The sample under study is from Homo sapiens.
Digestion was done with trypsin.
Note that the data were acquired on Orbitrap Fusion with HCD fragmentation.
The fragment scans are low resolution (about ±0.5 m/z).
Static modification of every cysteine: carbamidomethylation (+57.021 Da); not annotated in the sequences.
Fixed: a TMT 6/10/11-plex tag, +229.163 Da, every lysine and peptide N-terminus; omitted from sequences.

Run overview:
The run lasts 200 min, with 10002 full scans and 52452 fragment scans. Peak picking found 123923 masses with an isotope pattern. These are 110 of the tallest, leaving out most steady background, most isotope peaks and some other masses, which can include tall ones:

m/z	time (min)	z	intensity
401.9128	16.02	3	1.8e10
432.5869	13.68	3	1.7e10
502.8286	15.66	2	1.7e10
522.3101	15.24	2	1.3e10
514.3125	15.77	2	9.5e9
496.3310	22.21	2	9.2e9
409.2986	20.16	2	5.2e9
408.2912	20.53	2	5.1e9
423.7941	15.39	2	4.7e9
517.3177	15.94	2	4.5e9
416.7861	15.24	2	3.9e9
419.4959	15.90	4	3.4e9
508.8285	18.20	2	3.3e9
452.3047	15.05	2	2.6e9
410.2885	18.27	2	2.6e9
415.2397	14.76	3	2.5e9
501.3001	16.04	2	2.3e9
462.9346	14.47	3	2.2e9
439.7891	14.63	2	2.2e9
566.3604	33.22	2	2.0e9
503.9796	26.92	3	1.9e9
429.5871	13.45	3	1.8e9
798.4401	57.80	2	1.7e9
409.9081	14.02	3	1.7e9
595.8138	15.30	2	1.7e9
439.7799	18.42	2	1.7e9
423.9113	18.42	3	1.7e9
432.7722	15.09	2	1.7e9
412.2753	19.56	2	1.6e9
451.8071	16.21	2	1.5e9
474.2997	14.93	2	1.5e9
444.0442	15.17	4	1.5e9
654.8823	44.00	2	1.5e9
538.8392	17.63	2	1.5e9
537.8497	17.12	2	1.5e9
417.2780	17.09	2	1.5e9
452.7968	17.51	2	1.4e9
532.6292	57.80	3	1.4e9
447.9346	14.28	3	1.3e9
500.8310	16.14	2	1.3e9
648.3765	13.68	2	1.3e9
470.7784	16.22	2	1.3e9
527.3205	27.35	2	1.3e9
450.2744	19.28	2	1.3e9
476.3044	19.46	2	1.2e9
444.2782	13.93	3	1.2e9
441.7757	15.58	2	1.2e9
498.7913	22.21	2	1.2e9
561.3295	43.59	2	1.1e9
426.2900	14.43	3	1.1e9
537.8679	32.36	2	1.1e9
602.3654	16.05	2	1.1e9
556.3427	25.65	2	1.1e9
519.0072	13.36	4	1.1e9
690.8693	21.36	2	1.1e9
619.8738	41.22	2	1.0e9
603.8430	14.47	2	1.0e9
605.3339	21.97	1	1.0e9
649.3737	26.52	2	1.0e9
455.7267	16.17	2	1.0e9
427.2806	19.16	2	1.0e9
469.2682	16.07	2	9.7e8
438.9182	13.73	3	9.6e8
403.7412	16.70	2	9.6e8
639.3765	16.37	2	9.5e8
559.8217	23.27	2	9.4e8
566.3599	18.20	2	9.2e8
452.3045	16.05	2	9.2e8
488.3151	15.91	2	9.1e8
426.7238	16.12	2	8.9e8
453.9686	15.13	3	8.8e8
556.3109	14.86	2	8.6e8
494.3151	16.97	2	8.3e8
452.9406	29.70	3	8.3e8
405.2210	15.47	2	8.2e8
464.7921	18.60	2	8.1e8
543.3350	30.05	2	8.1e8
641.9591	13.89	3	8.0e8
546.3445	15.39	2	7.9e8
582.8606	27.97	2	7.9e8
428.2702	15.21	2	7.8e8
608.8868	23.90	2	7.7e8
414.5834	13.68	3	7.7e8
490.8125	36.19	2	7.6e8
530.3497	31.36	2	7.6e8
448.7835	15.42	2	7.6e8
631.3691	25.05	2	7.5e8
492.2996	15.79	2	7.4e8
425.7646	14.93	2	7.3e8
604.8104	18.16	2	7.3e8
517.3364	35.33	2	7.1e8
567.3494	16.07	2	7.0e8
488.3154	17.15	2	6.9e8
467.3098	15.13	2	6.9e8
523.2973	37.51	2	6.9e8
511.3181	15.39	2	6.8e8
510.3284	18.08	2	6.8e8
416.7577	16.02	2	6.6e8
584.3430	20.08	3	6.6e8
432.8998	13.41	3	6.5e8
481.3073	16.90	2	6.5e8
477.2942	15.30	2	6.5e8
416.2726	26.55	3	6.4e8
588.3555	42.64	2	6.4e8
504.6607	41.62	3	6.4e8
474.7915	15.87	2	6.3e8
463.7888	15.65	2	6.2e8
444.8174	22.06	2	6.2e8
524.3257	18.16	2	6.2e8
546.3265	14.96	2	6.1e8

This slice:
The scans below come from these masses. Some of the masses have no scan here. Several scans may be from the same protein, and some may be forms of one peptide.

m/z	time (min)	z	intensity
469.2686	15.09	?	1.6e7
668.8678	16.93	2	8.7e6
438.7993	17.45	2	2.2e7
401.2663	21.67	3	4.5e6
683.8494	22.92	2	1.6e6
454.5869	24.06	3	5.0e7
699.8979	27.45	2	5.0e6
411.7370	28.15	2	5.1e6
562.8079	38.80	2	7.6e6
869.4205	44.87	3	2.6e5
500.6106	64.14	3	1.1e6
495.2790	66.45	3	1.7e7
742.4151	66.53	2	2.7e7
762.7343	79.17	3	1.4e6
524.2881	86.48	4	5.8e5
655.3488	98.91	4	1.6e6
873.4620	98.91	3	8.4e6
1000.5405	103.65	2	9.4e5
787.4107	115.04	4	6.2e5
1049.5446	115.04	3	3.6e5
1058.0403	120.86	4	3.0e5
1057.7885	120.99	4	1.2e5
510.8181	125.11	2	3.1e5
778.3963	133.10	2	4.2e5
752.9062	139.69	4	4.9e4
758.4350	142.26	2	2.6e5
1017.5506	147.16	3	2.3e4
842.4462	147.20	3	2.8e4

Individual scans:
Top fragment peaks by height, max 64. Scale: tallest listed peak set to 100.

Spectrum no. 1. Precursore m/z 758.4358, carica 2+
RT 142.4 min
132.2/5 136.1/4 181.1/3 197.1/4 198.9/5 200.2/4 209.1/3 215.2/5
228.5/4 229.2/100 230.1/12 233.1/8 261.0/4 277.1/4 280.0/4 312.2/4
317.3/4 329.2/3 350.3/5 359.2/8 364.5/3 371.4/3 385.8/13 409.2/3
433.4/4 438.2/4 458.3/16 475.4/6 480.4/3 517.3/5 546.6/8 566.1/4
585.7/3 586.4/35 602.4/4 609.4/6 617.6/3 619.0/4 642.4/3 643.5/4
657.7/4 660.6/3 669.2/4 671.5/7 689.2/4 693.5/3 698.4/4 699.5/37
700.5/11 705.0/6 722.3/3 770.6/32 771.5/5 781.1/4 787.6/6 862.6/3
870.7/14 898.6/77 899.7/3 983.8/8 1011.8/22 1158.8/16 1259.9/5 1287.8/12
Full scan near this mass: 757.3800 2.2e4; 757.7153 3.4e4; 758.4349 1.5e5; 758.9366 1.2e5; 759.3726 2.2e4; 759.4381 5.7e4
Best candidate: EVQLAQIFEPL
Confidence: 0.99
Alternatives: none in contention
Source protein: Sister chromatid cohesion protein PDS5 homolog A (PDS5A, Q29RF7)
Labelled peaks: 229.2: y2+, 898.6: b6+, 699.5: b4+, 586.4: b3+, 770.6: b5+, 1011.8: b7+, 458.3: b2+, 1158.8: b8+, 870.7: a6+, 1287.8: b9+, 700.5: b4+ iso1, 359.2: b1+, 671.5: a4+, 771.5: b5+ iso1, 132.2: y1+, 899.7: b6+ iso1

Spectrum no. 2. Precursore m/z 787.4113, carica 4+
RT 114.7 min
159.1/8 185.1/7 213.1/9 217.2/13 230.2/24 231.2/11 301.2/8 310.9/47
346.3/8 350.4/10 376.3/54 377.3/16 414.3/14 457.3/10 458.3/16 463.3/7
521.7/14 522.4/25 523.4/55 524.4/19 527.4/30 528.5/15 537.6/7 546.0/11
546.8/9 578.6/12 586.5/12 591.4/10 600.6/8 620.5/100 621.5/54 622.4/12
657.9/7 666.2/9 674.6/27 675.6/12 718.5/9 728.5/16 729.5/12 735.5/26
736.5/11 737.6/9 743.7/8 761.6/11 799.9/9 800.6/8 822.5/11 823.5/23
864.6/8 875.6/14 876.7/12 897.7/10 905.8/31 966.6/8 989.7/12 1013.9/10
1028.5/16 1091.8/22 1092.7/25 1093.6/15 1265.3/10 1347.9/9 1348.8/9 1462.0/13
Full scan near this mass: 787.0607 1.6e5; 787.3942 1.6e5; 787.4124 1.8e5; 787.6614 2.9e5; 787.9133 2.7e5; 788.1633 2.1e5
Best candidate: ALLFSNNTQELHPDPFQTEDPFK
Confidence: 0.99
Alternatives: none in contention
Source protein: Epidermal growth factor receptor substrate 15-like 1 (EPS15L1, Q9UBC2)
Labelled peaks: 620.5: y3+, 523.4: y2+, 376.3: y1+, 621.5: y3+ iso1, 310.9: y3++, 905.8: b14++, 527.4: b3+, 674.6: b4+, 735.5: y4+, 1091.8: b17++, 524.4: y2+ iso1, 377.3: y1+ iso1, 1093.6: y7+, 875.6: b6+, 414.3: b2+, 675.6: b4+ iso1, 989.7: b7+, 736.5: y4+ iso1, 761.6: b5+, 546.0: b8++, 1347.9: b10+, 1348.8: b10+ iso1, 799.9: b12++, 864.6: y5+, 301.2: b1+

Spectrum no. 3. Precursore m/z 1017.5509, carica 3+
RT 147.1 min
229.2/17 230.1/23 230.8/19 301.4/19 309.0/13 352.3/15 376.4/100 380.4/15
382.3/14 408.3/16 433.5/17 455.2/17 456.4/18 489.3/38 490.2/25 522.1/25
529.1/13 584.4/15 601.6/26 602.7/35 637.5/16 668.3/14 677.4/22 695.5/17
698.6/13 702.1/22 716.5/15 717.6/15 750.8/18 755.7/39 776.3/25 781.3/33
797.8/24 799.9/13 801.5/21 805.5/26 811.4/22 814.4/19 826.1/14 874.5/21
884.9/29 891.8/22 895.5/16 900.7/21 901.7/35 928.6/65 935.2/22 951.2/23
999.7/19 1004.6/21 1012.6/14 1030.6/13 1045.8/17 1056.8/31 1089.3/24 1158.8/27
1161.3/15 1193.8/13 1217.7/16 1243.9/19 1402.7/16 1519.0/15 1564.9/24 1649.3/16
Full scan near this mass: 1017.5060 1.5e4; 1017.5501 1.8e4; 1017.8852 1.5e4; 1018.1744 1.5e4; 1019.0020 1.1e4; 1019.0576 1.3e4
Best candidate: IIQNTEAGTEDYEDLTQALNLIK
Confidence: 0.99
Alternatives: none in contention
Source protein: Rho guanine nucleotide exchange factor 18 (ARHGEF18, Q6ZSZ5)
Labelled peaks: 376.4: y1+, 928.6: b6+, 489.3: y2+, 602.7: y3+, 1056.8: b8+, 1564.9: b12+, 900.7: y6+, 999.7: b7+, 456.4: b2+, 584.4: b3+, 716.5: y4+, 698.6: b4+

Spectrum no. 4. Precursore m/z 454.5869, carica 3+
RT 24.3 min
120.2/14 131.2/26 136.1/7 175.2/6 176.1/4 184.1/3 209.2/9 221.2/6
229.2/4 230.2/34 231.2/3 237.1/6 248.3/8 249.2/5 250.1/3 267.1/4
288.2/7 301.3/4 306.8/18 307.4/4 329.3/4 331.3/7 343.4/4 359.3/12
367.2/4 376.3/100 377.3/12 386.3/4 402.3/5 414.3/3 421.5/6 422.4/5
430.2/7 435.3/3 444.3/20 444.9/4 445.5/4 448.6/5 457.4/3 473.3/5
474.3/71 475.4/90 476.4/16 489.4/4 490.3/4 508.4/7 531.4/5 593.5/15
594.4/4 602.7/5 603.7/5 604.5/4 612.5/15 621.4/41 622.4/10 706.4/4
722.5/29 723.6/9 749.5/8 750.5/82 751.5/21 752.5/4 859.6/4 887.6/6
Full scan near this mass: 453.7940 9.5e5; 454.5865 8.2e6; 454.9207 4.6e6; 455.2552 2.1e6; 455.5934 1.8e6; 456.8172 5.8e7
Best candidate: EDFEHVK
Confidence: 0.99
Alternatives: none in contention
Source protein: Cadherin-1 (CDH1, P12830)
Labelled peaks: 376.3: y1+, 475.4: y2+, 750.5: b4+, 474.3: b2+, 621.4: b3+, 751.5: b4+ iso1, 444.3: b5++, 306.8: y3++, 476.4: y2+ iso1, 593.5: a3+, 612.5: y3+, 120.2: F immonium, 359.3: b1+, 377.3: y1+ iso1, 622.4: b3+ iso1, 331.3: a1+, 887.6: b5+, 457.4: y2-H2O+

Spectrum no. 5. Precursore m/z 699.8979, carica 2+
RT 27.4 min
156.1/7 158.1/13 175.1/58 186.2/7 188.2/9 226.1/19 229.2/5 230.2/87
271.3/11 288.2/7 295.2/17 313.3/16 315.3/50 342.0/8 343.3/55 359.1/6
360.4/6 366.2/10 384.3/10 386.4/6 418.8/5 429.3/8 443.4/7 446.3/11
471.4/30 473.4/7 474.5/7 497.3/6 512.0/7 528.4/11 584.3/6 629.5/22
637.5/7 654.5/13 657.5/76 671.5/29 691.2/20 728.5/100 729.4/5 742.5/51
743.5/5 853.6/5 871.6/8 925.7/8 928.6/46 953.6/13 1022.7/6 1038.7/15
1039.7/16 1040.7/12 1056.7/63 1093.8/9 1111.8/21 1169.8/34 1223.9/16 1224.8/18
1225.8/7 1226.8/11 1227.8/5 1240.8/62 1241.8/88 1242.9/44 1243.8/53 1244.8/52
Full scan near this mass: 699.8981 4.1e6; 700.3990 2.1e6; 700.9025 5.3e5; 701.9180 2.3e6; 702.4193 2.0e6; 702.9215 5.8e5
Best candidate: LQGEAPQSALR
Confidence: 0.99
Alternatives: none in contention
Source protein: TRIO and F-actin-binding protein (TRIOBP, Q9H2D6)
Labelled peaks: 728.5: b5+, 657.5: b4+, 1056.7: y10+, 175.1: y1+, 343.3: b1+, 742.5: y7+, 315.3: a1+, 928.6: y9+, 471.4: b2+, 671.5: y6+, 629.5: a4+, 1111.8: b9+, 691.2: precursor-H2O++, 1224.8: b10+, 1039.7: y10-NH3+, 1038.7: y10-H2O+, 654.5: y6-NH3+, 953.6: b7+, 446.3: y4+, 528.4: b3+, 271.3: y2-NH3+, 429.3: y4-NH3+, 925.7: a7+, 871.6: y8+, 443.4: a2+, 1225.8: b10+ iso1, 1022.7: b8-H2O+, 853.6: y8-H2O+, 743.5: y7+ iso1, 729.4: b5+ iso1

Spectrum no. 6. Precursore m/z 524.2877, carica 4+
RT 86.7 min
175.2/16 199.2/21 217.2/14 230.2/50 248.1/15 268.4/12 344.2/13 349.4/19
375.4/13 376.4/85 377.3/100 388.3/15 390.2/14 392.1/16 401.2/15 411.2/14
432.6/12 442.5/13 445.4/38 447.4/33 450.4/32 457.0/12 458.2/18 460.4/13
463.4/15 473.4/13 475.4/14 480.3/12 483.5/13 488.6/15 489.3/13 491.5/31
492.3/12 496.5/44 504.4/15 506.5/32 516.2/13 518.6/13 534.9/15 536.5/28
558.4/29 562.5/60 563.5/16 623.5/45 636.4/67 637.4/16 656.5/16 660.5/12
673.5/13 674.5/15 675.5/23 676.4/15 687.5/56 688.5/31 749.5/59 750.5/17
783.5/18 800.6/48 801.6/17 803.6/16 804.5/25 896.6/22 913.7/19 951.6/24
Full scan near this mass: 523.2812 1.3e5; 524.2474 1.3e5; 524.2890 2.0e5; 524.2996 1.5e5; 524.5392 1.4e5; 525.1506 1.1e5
Best candidate: SQLELLISPTCSCK
Confidence: 0.99
Alternatives: none in contention
Source protein: Sister chromatid cohesion protein PDS5 homolog A (PDS5A, Q29RF7)
Labelled peaks: 376.4: y1+, 687.5: b4+, 800.6: b5+, 623.5: y3+, 445.4: b2+, 688.5: b4+ iso1, 491.5: y6++, 558.4: b3+, 536.5: y2+, 896.6: b6-NH3+, 913.7: b6+, 783.5: y4+, 801.6: b5+ iso1, 656.5: b10++, 534.9: y7++

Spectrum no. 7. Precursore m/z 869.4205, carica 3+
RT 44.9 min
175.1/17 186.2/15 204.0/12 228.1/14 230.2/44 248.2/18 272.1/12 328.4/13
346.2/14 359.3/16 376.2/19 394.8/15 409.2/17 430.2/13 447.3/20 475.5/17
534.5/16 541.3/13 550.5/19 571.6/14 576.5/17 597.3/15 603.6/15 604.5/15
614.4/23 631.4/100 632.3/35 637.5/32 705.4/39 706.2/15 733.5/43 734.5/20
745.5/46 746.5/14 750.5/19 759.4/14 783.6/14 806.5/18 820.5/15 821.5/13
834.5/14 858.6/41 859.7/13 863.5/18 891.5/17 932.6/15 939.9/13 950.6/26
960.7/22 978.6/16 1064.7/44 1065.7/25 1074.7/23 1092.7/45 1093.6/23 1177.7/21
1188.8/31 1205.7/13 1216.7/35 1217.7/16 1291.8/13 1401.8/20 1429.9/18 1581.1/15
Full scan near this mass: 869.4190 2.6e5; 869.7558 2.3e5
Best candidate: STGTETGSNINVNS(+27.99)ELNPSTGNR
Confidence: 0.35
Alternatives: STGTETGS(+27.99)NINVNSELNPSTGNR - 0.25; STGTET(+27.99)GSNINVNSELNPSTGNR - 0.10; STGT(+27.99)ETGSNINVNSELNPSTGNR - 0.05; another sequence or form - 0.25
Source protein: Sister chromatid cohesion protein PDS5 homolog A (PDS5A, Q29RF7), if the peptide is right
Labelled peaks (first sequence): 631.4: y6+, 745.5: y7+, 1064.7: b9+, 858.6: y8+, 705.4: b5+, 1216.7: y11+ or b22++, 632.3: y6+ iso1, 637.5: b11-H2O++, 950.6: b8+, 1065.7: b9+ iso1, 614.4: y6-NH3+, 1177.7: b10+, 447.3: y4+, 1429.9: y13+, 806.5: b6+, 863.5: b7+, 576.5: b4+, 475.5: b3+, 534.5: y5+, 932.6: b8-H2O+, 706.2: b5+ iso1, 346.2: y3+, 746.5: y7+ iso1, 859.7: y8+ iso1, 1291.8: b11+, 328.4: y3-H2O+

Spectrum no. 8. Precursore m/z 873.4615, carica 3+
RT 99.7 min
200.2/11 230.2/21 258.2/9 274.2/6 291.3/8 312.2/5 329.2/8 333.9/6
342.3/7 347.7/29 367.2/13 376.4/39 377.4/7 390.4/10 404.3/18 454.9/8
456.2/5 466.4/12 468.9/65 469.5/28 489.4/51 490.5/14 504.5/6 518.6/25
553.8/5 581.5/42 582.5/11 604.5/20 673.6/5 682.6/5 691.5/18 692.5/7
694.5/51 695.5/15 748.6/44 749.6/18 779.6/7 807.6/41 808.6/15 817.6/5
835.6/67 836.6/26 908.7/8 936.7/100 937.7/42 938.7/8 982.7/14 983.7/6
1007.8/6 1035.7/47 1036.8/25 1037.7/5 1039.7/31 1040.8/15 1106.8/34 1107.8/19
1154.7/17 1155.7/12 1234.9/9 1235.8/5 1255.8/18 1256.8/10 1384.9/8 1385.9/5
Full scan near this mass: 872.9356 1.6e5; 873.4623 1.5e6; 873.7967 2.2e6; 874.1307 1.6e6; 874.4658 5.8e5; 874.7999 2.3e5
Best candidate: HVDLLEVAQETDGFSGSDLK
Confidence: 0.99
Alternatives: none in contention
Source protein: Outer mitochondrial transmembrane helix translocase (ATAD1, Q8NBU5)
Labelled peaks: 936.7: b6+, 835.6: y6+, 468.9: b6++, 489.4: y2+, 694.5: b4+, 1035.7: b7+, 748.6: y5+, 581.5: b3+, 937.7: b6+ iso1, 807.6: b5+, 376.4: y1+, 1106.8: b8+, 1039.7: y8+, 347.7: b4++, 836.6: y6+ iso1, 1036.8: b7+ iso1, 518.6: b7++, 604.5: y3+, 1107.8: b8+ iso1, 404.3: b5++, 1255.8: y10+, 691.5: y4+, 749.6: y5+ iso1, 1154.7: y9+, 1040.8: y8+ iso1, 808.6: b5+ iso1, 695.5: b4+ iso1, 490.5: y2+ iso1, 982.7: y7+, 367.2: b1+, 466.4: b2+, 1155.7: y9+ iso1, 582.5: b3+ iso1, 1256.8: y10+ iso1, 1234.9: b9+, 908.7: a6+, 291.3: b3++, 1384.9: y11+, 377.4: y1+ iso1, 779.6: a5+, 692.5: y4+ iso1, 1007.8: a7+, 983.7: y7+ iso1, 682.6: b10++, 1235.8: b9+ iso1, 553.8: b8++, 817.6: y6-H2O+, 1385.9: y11+ iso1

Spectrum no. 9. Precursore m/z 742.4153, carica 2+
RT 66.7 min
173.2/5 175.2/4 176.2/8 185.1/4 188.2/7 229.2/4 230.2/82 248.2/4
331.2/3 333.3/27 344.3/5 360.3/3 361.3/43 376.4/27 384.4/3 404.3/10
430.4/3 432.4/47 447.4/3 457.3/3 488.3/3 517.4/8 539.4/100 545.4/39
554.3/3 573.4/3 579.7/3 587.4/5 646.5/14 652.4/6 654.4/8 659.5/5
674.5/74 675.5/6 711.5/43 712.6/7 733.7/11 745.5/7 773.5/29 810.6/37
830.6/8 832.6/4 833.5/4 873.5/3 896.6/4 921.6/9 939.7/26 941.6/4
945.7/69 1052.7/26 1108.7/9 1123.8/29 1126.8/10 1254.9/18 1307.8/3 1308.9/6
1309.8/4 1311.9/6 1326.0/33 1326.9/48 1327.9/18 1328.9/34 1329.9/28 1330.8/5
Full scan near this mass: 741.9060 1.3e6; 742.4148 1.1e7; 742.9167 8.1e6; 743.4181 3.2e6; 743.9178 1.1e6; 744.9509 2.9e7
Best candidate: MALEVGDYK
Confidence: 0.99
Alternatives: none in contention
Source protein: Cadherin-1 (CDH1, P12830)
Labelled peaks: 539.4: y2+, 674.5: b4+, 945.7: b7+, 432.4: b2+, 711.5: y4+, 361.3: b1+, 545.4: b3+, 810.6: y5+, 773.5: b5+, 1123.8: y8+, 376.4: y1+, 333.3: a1+, 939.7: y6+, 1052.7: y7+, 646.5: a4+, 733.7: precursor-H2O++, 404.3: a2+, 921.6: y6-H2O+, 1108.7: b8+, 830.6: b6+, 517.4: a3+, 654.4: y3+, 712.6: y4+ iso1, 745.5: a5+, 675.5: b4+ iso1

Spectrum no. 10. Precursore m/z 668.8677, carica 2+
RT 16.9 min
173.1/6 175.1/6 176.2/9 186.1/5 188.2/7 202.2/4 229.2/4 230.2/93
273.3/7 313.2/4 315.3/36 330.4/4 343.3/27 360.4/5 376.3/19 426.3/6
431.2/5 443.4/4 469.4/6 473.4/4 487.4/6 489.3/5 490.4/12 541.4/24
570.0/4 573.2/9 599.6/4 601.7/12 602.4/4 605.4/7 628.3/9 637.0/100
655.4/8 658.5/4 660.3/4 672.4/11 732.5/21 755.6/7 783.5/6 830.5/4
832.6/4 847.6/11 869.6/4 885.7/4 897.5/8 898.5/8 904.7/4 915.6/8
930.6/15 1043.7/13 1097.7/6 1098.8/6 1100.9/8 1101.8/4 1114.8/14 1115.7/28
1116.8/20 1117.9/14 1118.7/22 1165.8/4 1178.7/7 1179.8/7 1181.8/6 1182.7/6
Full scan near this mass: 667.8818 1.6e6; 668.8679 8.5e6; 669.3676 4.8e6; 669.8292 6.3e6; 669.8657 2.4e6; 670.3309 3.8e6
Best candidate: LM(+15.99)DNQNK
Confidence: 0.95
Alternatives: none in contention
Source protein: Cadherin-1 (CDH1, P12830)
Labelled peaks: 315.3: a1+, 343.3: b1+, 732.5: y4+, 376.3: y1+, 490.4: y2+ or b2+, 847.6: y5+, 605.4: b3+

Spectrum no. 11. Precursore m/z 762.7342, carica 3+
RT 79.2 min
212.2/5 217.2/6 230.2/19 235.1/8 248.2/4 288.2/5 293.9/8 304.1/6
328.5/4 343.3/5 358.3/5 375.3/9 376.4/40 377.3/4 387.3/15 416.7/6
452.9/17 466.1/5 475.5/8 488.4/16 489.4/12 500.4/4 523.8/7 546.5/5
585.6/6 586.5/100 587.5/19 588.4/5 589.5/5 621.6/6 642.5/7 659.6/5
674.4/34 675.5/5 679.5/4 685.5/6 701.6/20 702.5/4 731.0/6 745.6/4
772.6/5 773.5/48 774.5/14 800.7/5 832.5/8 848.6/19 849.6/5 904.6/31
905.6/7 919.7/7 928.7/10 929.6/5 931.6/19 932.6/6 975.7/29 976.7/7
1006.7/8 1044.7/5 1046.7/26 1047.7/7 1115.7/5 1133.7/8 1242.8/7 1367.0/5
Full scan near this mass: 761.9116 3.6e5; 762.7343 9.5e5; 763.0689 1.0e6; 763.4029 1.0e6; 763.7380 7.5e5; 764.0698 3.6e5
Best candidate: QSTQVMAASM(+15.99)SAFDPLK
Confidence: 0.99
Alternatives: none in contention
Source protein: Protein TFG (TFG, Q92734)
Labelled peaks: 586.5: y3+, 773.5: b5+, 376.4: y1+, 674.4: b4+, 904.6: b6+, 975.7: b7+, 1046.7: b8+, 701.6: y4+, 848.6: y5+, 587.5: y3+ iso1, 452.9: b6++, 488.4: b7++, 387.3: b5++, 774.5: b5+ iso1, 489.4: y2+, 1133.7: b9+, 1006.7: y7+, 293.9: y3++, 976.7: b7+ iso1, 905.6: b6+ iso1, 1047.7: b8+ iso1, 919.7: y6+, 849.6: y5+ iso1, 546.5: b3+, 1115.7: b9-H2O+, 358.3: b1+, 377.3: y1+ iso1, 702.5: y4+ iso1, 745.6: a5+

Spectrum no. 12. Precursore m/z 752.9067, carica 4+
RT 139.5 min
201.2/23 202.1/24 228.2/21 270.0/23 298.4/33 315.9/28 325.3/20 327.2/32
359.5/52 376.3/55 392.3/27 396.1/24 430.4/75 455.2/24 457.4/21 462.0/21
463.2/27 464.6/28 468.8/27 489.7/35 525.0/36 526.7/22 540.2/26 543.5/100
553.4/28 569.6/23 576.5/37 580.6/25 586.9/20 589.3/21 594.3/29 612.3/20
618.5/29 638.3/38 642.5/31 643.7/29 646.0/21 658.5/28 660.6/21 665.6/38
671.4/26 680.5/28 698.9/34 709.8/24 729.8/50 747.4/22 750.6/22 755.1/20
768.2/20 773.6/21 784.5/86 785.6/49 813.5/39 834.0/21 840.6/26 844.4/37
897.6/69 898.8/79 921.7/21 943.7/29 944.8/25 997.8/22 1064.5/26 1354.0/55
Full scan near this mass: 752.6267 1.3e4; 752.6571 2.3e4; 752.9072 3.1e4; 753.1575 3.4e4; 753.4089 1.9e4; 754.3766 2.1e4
Best candidate: EAPGSLLLCSAPSAAPEALVDSVIAPSR via the M+1 peak
Confidence: 0.90
Alternatives: none in contention
Source protein: Alpha-ketoglutarate-dependent dioxygenase alkB homolog 4 (ALKBH4, Q9NXW9)
Labelled peaks: 543.5: y5+, 784.5: b6+, 430.4: y4+ or b2+, 897.6: b7+, 1354.0: y13+, 359.5: b1+ or y3+, 785.6: b6+ iso1, 844.4: y8+, 642.5: y6+, 943.7: y9+, 840.6: y17++, 671.4: b5+

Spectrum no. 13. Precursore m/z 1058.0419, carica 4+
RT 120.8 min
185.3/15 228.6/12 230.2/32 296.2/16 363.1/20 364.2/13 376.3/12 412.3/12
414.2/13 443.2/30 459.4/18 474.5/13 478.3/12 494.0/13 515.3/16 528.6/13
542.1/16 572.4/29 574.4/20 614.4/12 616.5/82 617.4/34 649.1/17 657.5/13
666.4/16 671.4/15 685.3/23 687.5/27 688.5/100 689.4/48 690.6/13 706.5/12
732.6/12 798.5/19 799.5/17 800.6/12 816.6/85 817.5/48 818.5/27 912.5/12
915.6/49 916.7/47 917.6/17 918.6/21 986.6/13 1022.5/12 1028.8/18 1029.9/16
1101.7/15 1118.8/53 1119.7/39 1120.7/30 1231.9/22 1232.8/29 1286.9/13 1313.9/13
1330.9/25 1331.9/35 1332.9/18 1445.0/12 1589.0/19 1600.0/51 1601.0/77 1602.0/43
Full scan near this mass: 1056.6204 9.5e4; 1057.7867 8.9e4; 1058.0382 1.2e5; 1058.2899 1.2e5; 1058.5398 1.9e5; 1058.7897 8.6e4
Best candidate: QESLETSNLVLSGIGSTQTNGPSVPSEEEIVQPLDSTR via the M+1 peak
Confidence: 0.80
Alternatives: QESLETSNLVLSGIGSTQTN(+0.98)GPSVPSEEEIVQPLDSTR - 0.05; another sequence or form - 0.15
Source protein: Protein TASOR 2 (TASOR2, Q5VWN6)
Labelled peaks (first sequence): 688.5: y6+, 816.6: y7+ or b5+, 616.5: b9++, 1601.0: b29++, 1118.8: b8+, 1600.0: y14+, 915.6: y8+, 689.4: y6+ iso1, 1119.7: b8+ iso1, 687.5: b4+, 1330.9: b10+, 1231.9: b9+, 574.4: b3+ or y5-NH3+, 798.5: b5-H2O+ or y7-H2O+, 1028.8: y9+, 459.4: a2+, 671.4: y6-NH3+, 1101.7: b8-NH3+, 1313.9: b10-NH3+, 1286.9: y11+, 986.6: b7-H2O+, 478.3: y4+

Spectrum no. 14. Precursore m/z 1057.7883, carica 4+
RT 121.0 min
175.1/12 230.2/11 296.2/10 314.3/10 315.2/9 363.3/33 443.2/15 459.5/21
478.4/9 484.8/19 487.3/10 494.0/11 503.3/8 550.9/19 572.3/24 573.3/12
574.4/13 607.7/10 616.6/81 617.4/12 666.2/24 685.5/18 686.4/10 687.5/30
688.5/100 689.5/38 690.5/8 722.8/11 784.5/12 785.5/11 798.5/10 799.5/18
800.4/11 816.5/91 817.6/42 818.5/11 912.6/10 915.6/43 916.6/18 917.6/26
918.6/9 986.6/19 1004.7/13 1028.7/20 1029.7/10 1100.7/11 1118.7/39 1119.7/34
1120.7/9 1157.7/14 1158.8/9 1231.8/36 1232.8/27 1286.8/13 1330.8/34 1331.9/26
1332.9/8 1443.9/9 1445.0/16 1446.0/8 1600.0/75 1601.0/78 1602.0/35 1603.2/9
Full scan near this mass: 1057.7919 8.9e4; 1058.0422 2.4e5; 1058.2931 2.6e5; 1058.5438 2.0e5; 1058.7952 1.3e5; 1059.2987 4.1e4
Best candidate: QESLETSNLVLSGIGSTQTNGPSVPSEEEIVQPLDSTR
Confidence: 0.99
Alternatives: none in contention
Source protein: Protein TASOR 2 (TASOR2, Q5VWN6)
Labelled peaks: 688.5: y6+, 816.5: y7+ or b5+, 616.6: b9++, 1600.0: y14+, 915.6: y8+, 1118.7: b8+, 689.5: y6+ iso1, 1231.8: b9+, 1330.8: b10+, 1119.7: b8+ iso1, 363.3: y3+, 687.5: b4+, 1232.8: b9+ iso1, 917.6: b6+, 1331.9: b10+ iso1, 459.5: b6++ or a2+, 1028.7: y9+, 986.6: b7-H2O+, 799.5: b5-NH3+ or y7-NH3+, 916.6: y8+ iso1, 1157.7: y10+, 1286.8: y11+, 1004.7: b7+, 574.4: b3+, 175.1: y1+, 1100.7: b8-H2O+, 1029.7: y9+ iso1, 798.5: b5-H2O+ or y7-H2O+, 296.2: y5++, 487.3: b2+, 478.4: y4+, 1158.8: y10+ iso1, 1443.9: b11+, 918.6: b6+ iso1

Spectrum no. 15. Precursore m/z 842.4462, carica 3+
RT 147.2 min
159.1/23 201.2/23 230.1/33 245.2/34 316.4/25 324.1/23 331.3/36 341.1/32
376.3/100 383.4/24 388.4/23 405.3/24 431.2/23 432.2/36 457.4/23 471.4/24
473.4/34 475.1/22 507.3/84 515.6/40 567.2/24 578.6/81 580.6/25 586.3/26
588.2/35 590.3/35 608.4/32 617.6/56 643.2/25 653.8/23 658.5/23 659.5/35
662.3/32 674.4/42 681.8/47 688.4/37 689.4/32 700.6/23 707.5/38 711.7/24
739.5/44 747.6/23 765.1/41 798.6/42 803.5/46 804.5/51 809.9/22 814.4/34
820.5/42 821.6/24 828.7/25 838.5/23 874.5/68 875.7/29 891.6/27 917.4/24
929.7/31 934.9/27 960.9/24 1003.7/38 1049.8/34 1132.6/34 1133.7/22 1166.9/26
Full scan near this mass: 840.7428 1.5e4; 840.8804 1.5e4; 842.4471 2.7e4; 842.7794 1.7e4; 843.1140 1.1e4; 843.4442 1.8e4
Best candidate: no confident match

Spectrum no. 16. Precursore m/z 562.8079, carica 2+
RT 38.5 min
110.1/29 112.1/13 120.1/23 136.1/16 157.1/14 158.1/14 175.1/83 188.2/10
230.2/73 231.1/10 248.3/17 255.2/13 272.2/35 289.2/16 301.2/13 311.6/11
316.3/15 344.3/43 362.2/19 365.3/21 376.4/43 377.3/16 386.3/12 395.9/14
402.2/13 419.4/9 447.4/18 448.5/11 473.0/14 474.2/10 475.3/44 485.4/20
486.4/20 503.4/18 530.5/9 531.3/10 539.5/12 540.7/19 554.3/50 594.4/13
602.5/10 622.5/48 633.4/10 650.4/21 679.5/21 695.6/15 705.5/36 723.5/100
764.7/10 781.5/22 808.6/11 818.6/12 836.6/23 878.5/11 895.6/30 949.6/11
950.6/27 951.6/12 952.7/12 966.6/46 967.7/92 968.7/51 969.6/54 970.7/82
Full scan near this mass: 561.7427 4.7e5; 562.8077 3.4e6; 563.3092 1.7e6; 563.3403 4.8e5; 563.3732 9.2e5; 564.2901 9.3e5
Best candidate: NMFTINR
Confidence: 0.99
Alternatives: none in contention
Source protein: Cadherin-1 (CDH1, P12830)
Labelled peaks: 723.5: b4+, 175.1: y1+, 554.3: precursor-H2O++, 622.5: b3+, 475.3: b2+, 344.3: b1+, 950.6: b6+, 836.6: b5+, 120.1: F immonium, 781.5: y6+, 650.4: y5+, 485.4: y4-H2O+, 503.4: y4+, 447.4: a2+, 289.2: y2+, 316.3: a1+, 594.4: a3+, 818.6: b5-H2O+, 951.6: b6+ iso1, 633.4: y5-NH3+

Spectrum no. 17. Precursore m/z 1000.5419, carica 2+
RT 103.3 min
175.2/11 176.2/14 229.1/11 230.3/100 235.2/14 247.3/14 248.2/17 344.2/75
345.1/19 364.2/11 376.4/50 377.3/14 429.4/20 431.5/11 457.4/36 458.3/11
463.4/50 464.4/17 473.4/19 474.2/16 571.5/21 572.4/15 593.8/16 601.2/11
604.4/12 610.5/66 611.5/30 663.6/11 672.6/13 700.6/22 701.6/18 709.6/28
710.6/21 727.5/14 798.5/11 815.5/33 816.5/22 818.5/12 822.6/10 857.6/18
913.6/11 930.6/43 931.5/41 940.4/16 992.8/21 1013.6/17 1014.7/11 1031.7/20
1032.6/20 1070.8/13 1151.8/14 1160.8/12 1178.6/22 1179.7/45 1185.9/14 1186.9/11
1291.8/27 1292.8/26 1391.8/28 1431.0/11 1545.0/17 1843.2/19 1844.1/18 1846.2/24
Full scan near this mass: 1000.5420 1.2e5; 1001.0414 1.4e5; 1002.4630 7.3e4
Best candidate: NLNEDDTFLVFSK
Confidence: 0.99
Alternatives: none in contention
Source protein: Neurolysin, mitochondrial (NLN, Q9BYT8)
Labelled peaks: 344.2: b1+, 610.5: y3+, 463.4: y2+, 376.4: y1+, 930.6: b6+, 457.4: b2+, 815.5: b5+, 611.5: y3+ iso1, 709.6: y4+, 1291.8: b9+, 1292.8: b9+ iso1, 1178.6: b8+, 816.5: b5+ iso1, 700.6: b4+, 571.5: b3+, 1031.7: b7+, 429.4: a2+, 464.4: y2+ iso1, 1013.6: b7-H2O+, 1185.9: y8+, 377.3: y1+ iso1, 1070.8: y7+, 1014.7: b7-H2O+ iso1, 458.3: b2+ iso1, 798.5: b5-NH3+, 1186.9: y8+ iso1, 913.6: b6-NH3+, 822.6: y5+

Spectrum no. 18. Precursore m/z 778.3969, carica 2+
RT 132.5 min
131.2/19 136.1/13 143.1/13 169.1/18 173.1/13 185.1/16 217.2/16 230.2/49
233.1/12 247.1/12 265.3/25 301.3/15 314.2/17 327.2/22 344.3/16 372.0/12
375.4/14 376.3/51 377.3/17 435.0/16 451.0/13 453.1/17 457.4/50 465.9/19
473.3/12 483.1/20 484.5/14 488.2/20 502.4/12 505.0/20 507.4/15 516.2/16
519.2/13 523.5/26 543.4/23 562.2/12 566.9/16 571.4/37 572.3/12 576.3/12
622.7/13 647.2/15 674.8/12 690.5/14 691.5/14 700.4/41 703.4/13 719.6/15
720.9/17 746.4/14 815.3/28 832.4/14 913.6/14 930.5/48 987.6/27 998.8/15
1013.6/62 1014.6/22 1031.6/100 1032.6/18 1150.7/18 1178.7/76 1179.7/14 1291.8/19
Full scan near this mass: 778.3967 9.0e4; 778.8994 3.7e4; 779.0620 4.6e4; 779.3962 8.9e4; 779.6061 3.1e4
Against scan 17, this peptide measures about 444.29 Da lighter. Shared peaks include scan 17's b2+, b3+, b4+, b5+, b6+, b7+, b8+ and b9+. Shifted by that mass: that scan's y4+ to 265.3 (y2+ here).
Best candidate: NLNEDDTFLVF
Confidence: 0.99
Alternatives: none in contention
Source protein: Neurolysin, mitochondrial (NLN, Q9BYT8)
Labelled peaks: 1031.6: b7+, 1178.7: b8+, 1013.6: b7-H2O+, 457.4: b2+, 930.5: b6+, 700.4: b4+, 571.4: b3+, 815.3: b5+, 265.3: y2+, 543.4: a3+, 1014.6: b7-H2O+ iso1, 1291.8: b9+, 1032.6: b7+ iso1, 344.3: b1+, 507.4: y4-H2O+, 1179.7: b8+ iso1, 913.6: b6-NH3+, 572.3: b3+ iso1

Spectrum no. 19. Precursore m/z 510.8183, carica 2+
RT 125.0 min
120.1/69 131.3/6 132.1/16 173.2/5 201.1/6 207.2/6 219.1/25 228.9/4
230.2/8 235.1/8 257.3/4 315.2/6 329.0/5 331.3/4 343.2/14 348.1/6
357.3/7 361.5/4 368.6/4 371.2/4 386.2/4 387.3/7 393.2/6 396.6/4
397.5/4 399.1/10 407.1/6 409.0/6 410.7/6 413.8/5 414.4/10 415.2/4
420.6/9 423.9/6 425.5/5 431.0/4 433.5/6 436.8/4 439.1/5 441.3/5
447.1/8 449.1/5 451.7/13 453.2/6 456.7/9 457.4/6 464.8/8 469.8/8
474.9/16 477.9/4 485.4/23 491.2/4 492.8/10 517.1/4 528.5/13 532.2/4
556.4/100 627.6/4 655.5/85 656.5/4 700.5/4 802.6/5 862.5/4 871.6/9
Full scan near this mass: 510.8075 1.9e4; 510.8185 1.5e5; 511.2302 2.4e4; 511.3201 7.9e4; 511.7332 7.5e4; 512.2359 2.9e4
Best candidate: LAAAVFSL
Confidence: 0.99
Alternatives: none in contention
Source protein: Outer mitochondrial transmembrane helix translocase (ATAD1, Q8NBU5)
Labelled peaks: 556.4: b4+, 655.5: b5+, 120.1: F immonium, 219.1: y2+, 485.4: b3+, 132.1: y1+, 343.2: b1+, 414.4: b2+, 871.6: b7-H2O+, 457.4: a3+, 802.6: b6+, 656.5: b5+ iso1

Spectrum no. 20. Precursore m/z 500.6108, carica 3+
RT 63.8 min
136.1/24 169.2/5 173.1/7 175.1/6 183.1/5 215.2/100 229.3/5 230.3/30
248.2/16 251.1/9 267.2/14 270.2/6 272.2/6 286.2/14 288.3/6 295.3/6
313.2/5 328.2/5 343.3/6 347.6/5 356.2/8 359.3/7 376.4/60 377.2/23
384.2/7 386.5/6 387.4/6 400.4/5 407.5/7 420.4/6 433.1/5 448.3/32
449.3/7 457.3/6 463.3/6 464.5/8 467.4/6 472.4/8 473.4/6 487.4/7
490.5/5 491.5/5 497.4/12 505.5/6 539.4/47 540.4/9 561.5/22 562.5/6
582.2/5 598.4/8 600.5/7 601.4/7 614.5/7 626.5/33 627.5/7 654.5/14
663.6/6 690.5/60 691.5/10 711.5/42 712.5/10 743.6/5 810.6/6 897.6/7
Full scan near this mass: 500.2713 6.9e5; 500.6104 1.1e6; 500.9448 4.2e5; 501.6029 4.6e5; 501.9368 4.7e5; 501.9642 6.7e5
Compared with scan 9, this peptide measures about 15.99 Da heavier. Recurring here: that scan's y1+, y2+, y3+, y4+ and y5+. Shifted by that mass: that scan's b2+ to 448.3, b3+ to 561.5, b4+ to 690.5.
Best candidate: M(+15.99)ALEVGDYK
Confidence: 0.99
Alternatives: none in contention
Source protein: Cadherin-1 (CDH1, P12830)
Labelled peaks: 376.4: y1+, 690.5: b4+, 539.4: y2+, 711.5: y4+, 448.3: b2+, 136.1: Y immonium, 561.5: b3+, 654.5: y3+, 712.5: y4+ iso1, 691.5: b4+ iso1, 540.4: y2+ iso1, 472.4: b7-H2O++, 449.3: b2+ iso1, 359.3: y1-NH3+, 420.4: a2+, 810.6: y5+

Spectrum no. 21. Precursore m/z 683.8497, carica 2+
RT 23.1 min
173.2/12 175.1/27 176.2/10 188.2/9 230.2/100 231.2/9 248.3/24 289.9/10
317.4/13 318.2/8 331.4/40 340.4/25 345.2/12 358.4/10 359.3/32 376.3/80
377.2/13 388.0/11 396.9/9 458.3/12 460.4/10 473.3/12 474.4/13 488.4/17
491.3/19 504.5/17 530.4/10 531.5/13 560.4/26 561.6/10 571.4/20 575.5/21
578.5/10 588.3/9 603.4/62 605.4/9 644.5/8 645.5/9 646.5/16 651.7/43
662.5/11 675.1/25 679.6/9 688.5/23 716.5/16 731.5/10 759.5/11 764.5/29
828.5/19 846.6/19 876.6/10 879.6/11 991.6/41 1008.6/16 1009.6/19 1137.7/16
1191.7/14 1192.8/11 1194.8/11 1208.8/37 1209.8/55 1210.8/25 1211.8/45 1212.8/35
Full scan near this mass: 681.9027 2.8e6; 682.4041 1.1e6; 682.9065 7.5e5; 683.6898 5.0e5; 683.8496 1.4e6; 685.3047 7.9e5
Best candidate: EEDICDK
Confidence: 0.99
Alternatives: none in contention
Source protein: E3 ubiquitin-protein ligase SHPRH (SHPRH, Q149N8)
Labelled peaks: 376.3: y1+, 603.4: b3+, 651.7: y3+, 991.6: b6+, 331.4: a1+, 359.3: b1+, 764.5: y4+, 675.1: precursor-H2O++, 575.5: a3+, 491.3: y2+, 488.4: b2+, 716.5: b4+, 1008.6: y6+, 474.4: y2-NH3+, 377.2: y1+ iso1, 473.3: y2-H2O+, 879.6: y5+, 460.4: a2+, 876.6: b5+, 358.4: y1-H2O+

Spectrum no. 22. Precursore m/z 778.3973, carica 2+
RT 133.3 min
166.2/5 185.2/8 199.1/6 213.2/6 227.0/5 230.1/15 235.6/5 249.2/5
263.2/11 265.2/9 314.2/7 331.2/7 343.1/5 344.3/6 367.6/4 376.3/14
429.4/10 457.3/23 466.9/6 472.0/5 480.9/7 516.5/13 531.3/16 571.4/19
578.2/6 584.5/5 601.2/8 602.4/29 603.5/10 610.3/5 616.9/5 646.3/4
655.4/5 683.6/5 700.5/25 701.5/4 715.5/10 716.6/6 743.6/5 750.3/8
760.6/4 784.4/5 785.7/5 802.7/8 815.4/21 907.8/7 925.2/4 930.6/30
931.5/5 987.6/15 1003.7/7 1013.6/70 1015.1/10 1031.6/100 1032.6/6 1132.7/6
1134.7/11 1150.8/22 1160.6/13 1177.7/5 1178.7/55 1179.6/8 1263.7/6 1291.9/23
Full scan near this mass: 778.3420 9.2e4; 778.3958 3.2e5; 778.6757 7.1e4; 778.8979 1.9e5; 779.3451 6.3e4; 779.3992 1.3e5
Same precursor as scan 18. Shared peaks include that scan's b3+, b4+, b5+, b6+, b7+, b8+, b9+ and y2+.
Best candidate: NLNEDDTFLVF
Confidence: 0.99
Alternatives: none in contention
Source protein: Neurolysin, mitochondrial (NLN, Q9BYT8)
Labelled peaks: 1031.6: b7+, 1013.6: b7-H2O+, 1178.7: b8+, 930.6: b6+, 700.5: b4+, 1291.9: b9+, 457.3: b2+, 815.4: b5+, 571.4: b3+, 1160.6: b8-H2O+, 429.4: a2+, 265.2: y2+, 1179.6: b8+ iso1, 1003.7: a7+, 1032.6: b7+ iso1, 1263.7: a9+, 344.3: b1+, 166.2: y1+, 931.5: b6+ iso1, 683.6: b4-NH3+, 701.5: b4+ iso1

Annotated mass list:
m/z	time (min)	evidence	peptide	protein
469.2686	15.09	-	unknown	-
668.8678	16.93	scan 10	LM(+15.99)DNQNK	CDH1
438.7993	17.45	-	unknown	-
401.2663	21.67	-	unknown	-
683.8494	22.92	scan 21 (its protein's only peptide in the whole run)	EEDICDK	SHPRH (rests on one peptide)
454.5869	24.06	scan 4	EDFEHVK	CDH1
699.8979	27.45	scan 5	LQGEAPQSALR	TRIOBP
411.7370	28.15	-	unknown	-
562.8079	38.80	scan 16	NMFTINR	CDH1
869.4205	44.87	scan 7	STGTETGSNINVNS(+27.99)ELNPSTGNR (only a guess)	PDS5A, if the peptide is right
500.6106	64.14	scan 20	M(+15.99)ALEVGDYK	CDH1
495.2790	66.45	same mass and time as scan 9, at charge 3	MALEVGDYK	CDH1
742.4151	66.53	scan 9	MALEVGDYK	CDH1
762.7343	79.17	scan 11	QSTQVMAASM(+15.99)SAFDPLK	TFG
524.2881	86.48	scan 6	SQLELLISPTCSCK	PDS5A
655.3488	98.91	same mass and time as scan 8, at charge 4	HVDLLEVAQETDGFSGSDLK	ATAD1
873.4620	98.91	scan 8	HVDLLEVAQETDGFSGSDLK	ATAD1
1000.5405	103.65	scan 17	NLNEDDTFLVFSK	NLN
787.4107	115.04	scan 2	ALLFSNNTQELHPDPFQTEDPFK	EPS15L1
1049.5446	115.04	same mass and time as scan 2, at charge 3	ALLFSNNTQELHPDPFQTEDPFK	EPS15L1
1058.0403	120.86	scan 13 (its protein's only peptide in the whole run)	QESLETSNLVLSGIGSTQTNGPSVPSEEEIVQPLDSTR via the M+1 peak (uncertain)	TASOR2 (rests on one peptide)
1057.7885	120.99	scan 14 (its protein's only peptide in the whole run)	QESLETSNLVLSGIGSTQTNGPSVPSEEEIVQPLDSTR	TASOR2 (rests on one peptide)
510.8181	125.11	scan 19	LAAAVFSL	ATAD1
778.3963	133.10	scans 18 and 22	NLNEDDTFLVF	NLN
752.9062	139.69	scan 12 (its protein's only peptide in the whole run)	EAPGSLLLCSAPSAAPEALVDSVIAPSR via the M+1 peak	ALKBH4 (rests on one peptide)
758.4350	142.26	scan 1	EVQLAQIFEPL	PDS5A
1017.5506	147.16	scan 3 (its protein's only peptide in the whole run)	IIQNTEAGTEDYEDLTQALNLIK	ARHGEF18 (rests on one peptide)
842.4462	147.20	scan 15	unknown	-

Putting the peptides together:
- Scans 1 and 6: 2 peptides of Sister chromatid cohesion protein PDS5 homolog A (PDS5A, Q29RF7). These scans cover residues 571-584 and 751-761 of its 1337 residues. Scan 7 may belong here too.
- Scans 4, 9, 10, 16 and 20: 4 peptides of Cadherin-1 (CDH1, P12830). These scans cover residues 315-321, 551-557, 656-664 and 669-675 of its 882 residues.
- Scans 8 and 19: 2 peptides of Outer mitochondrial transmembrane helix translocase (ATAD1, Q8NBU5). These scans cover residues 173-180 and 281-300 of its 361 residues.
- Scans 17, 18 and 22: 2 peptides of Neurolysin, mitochondrial (NLN, Q9BYT8). These scans cover residues 205-217 of its 704 residues.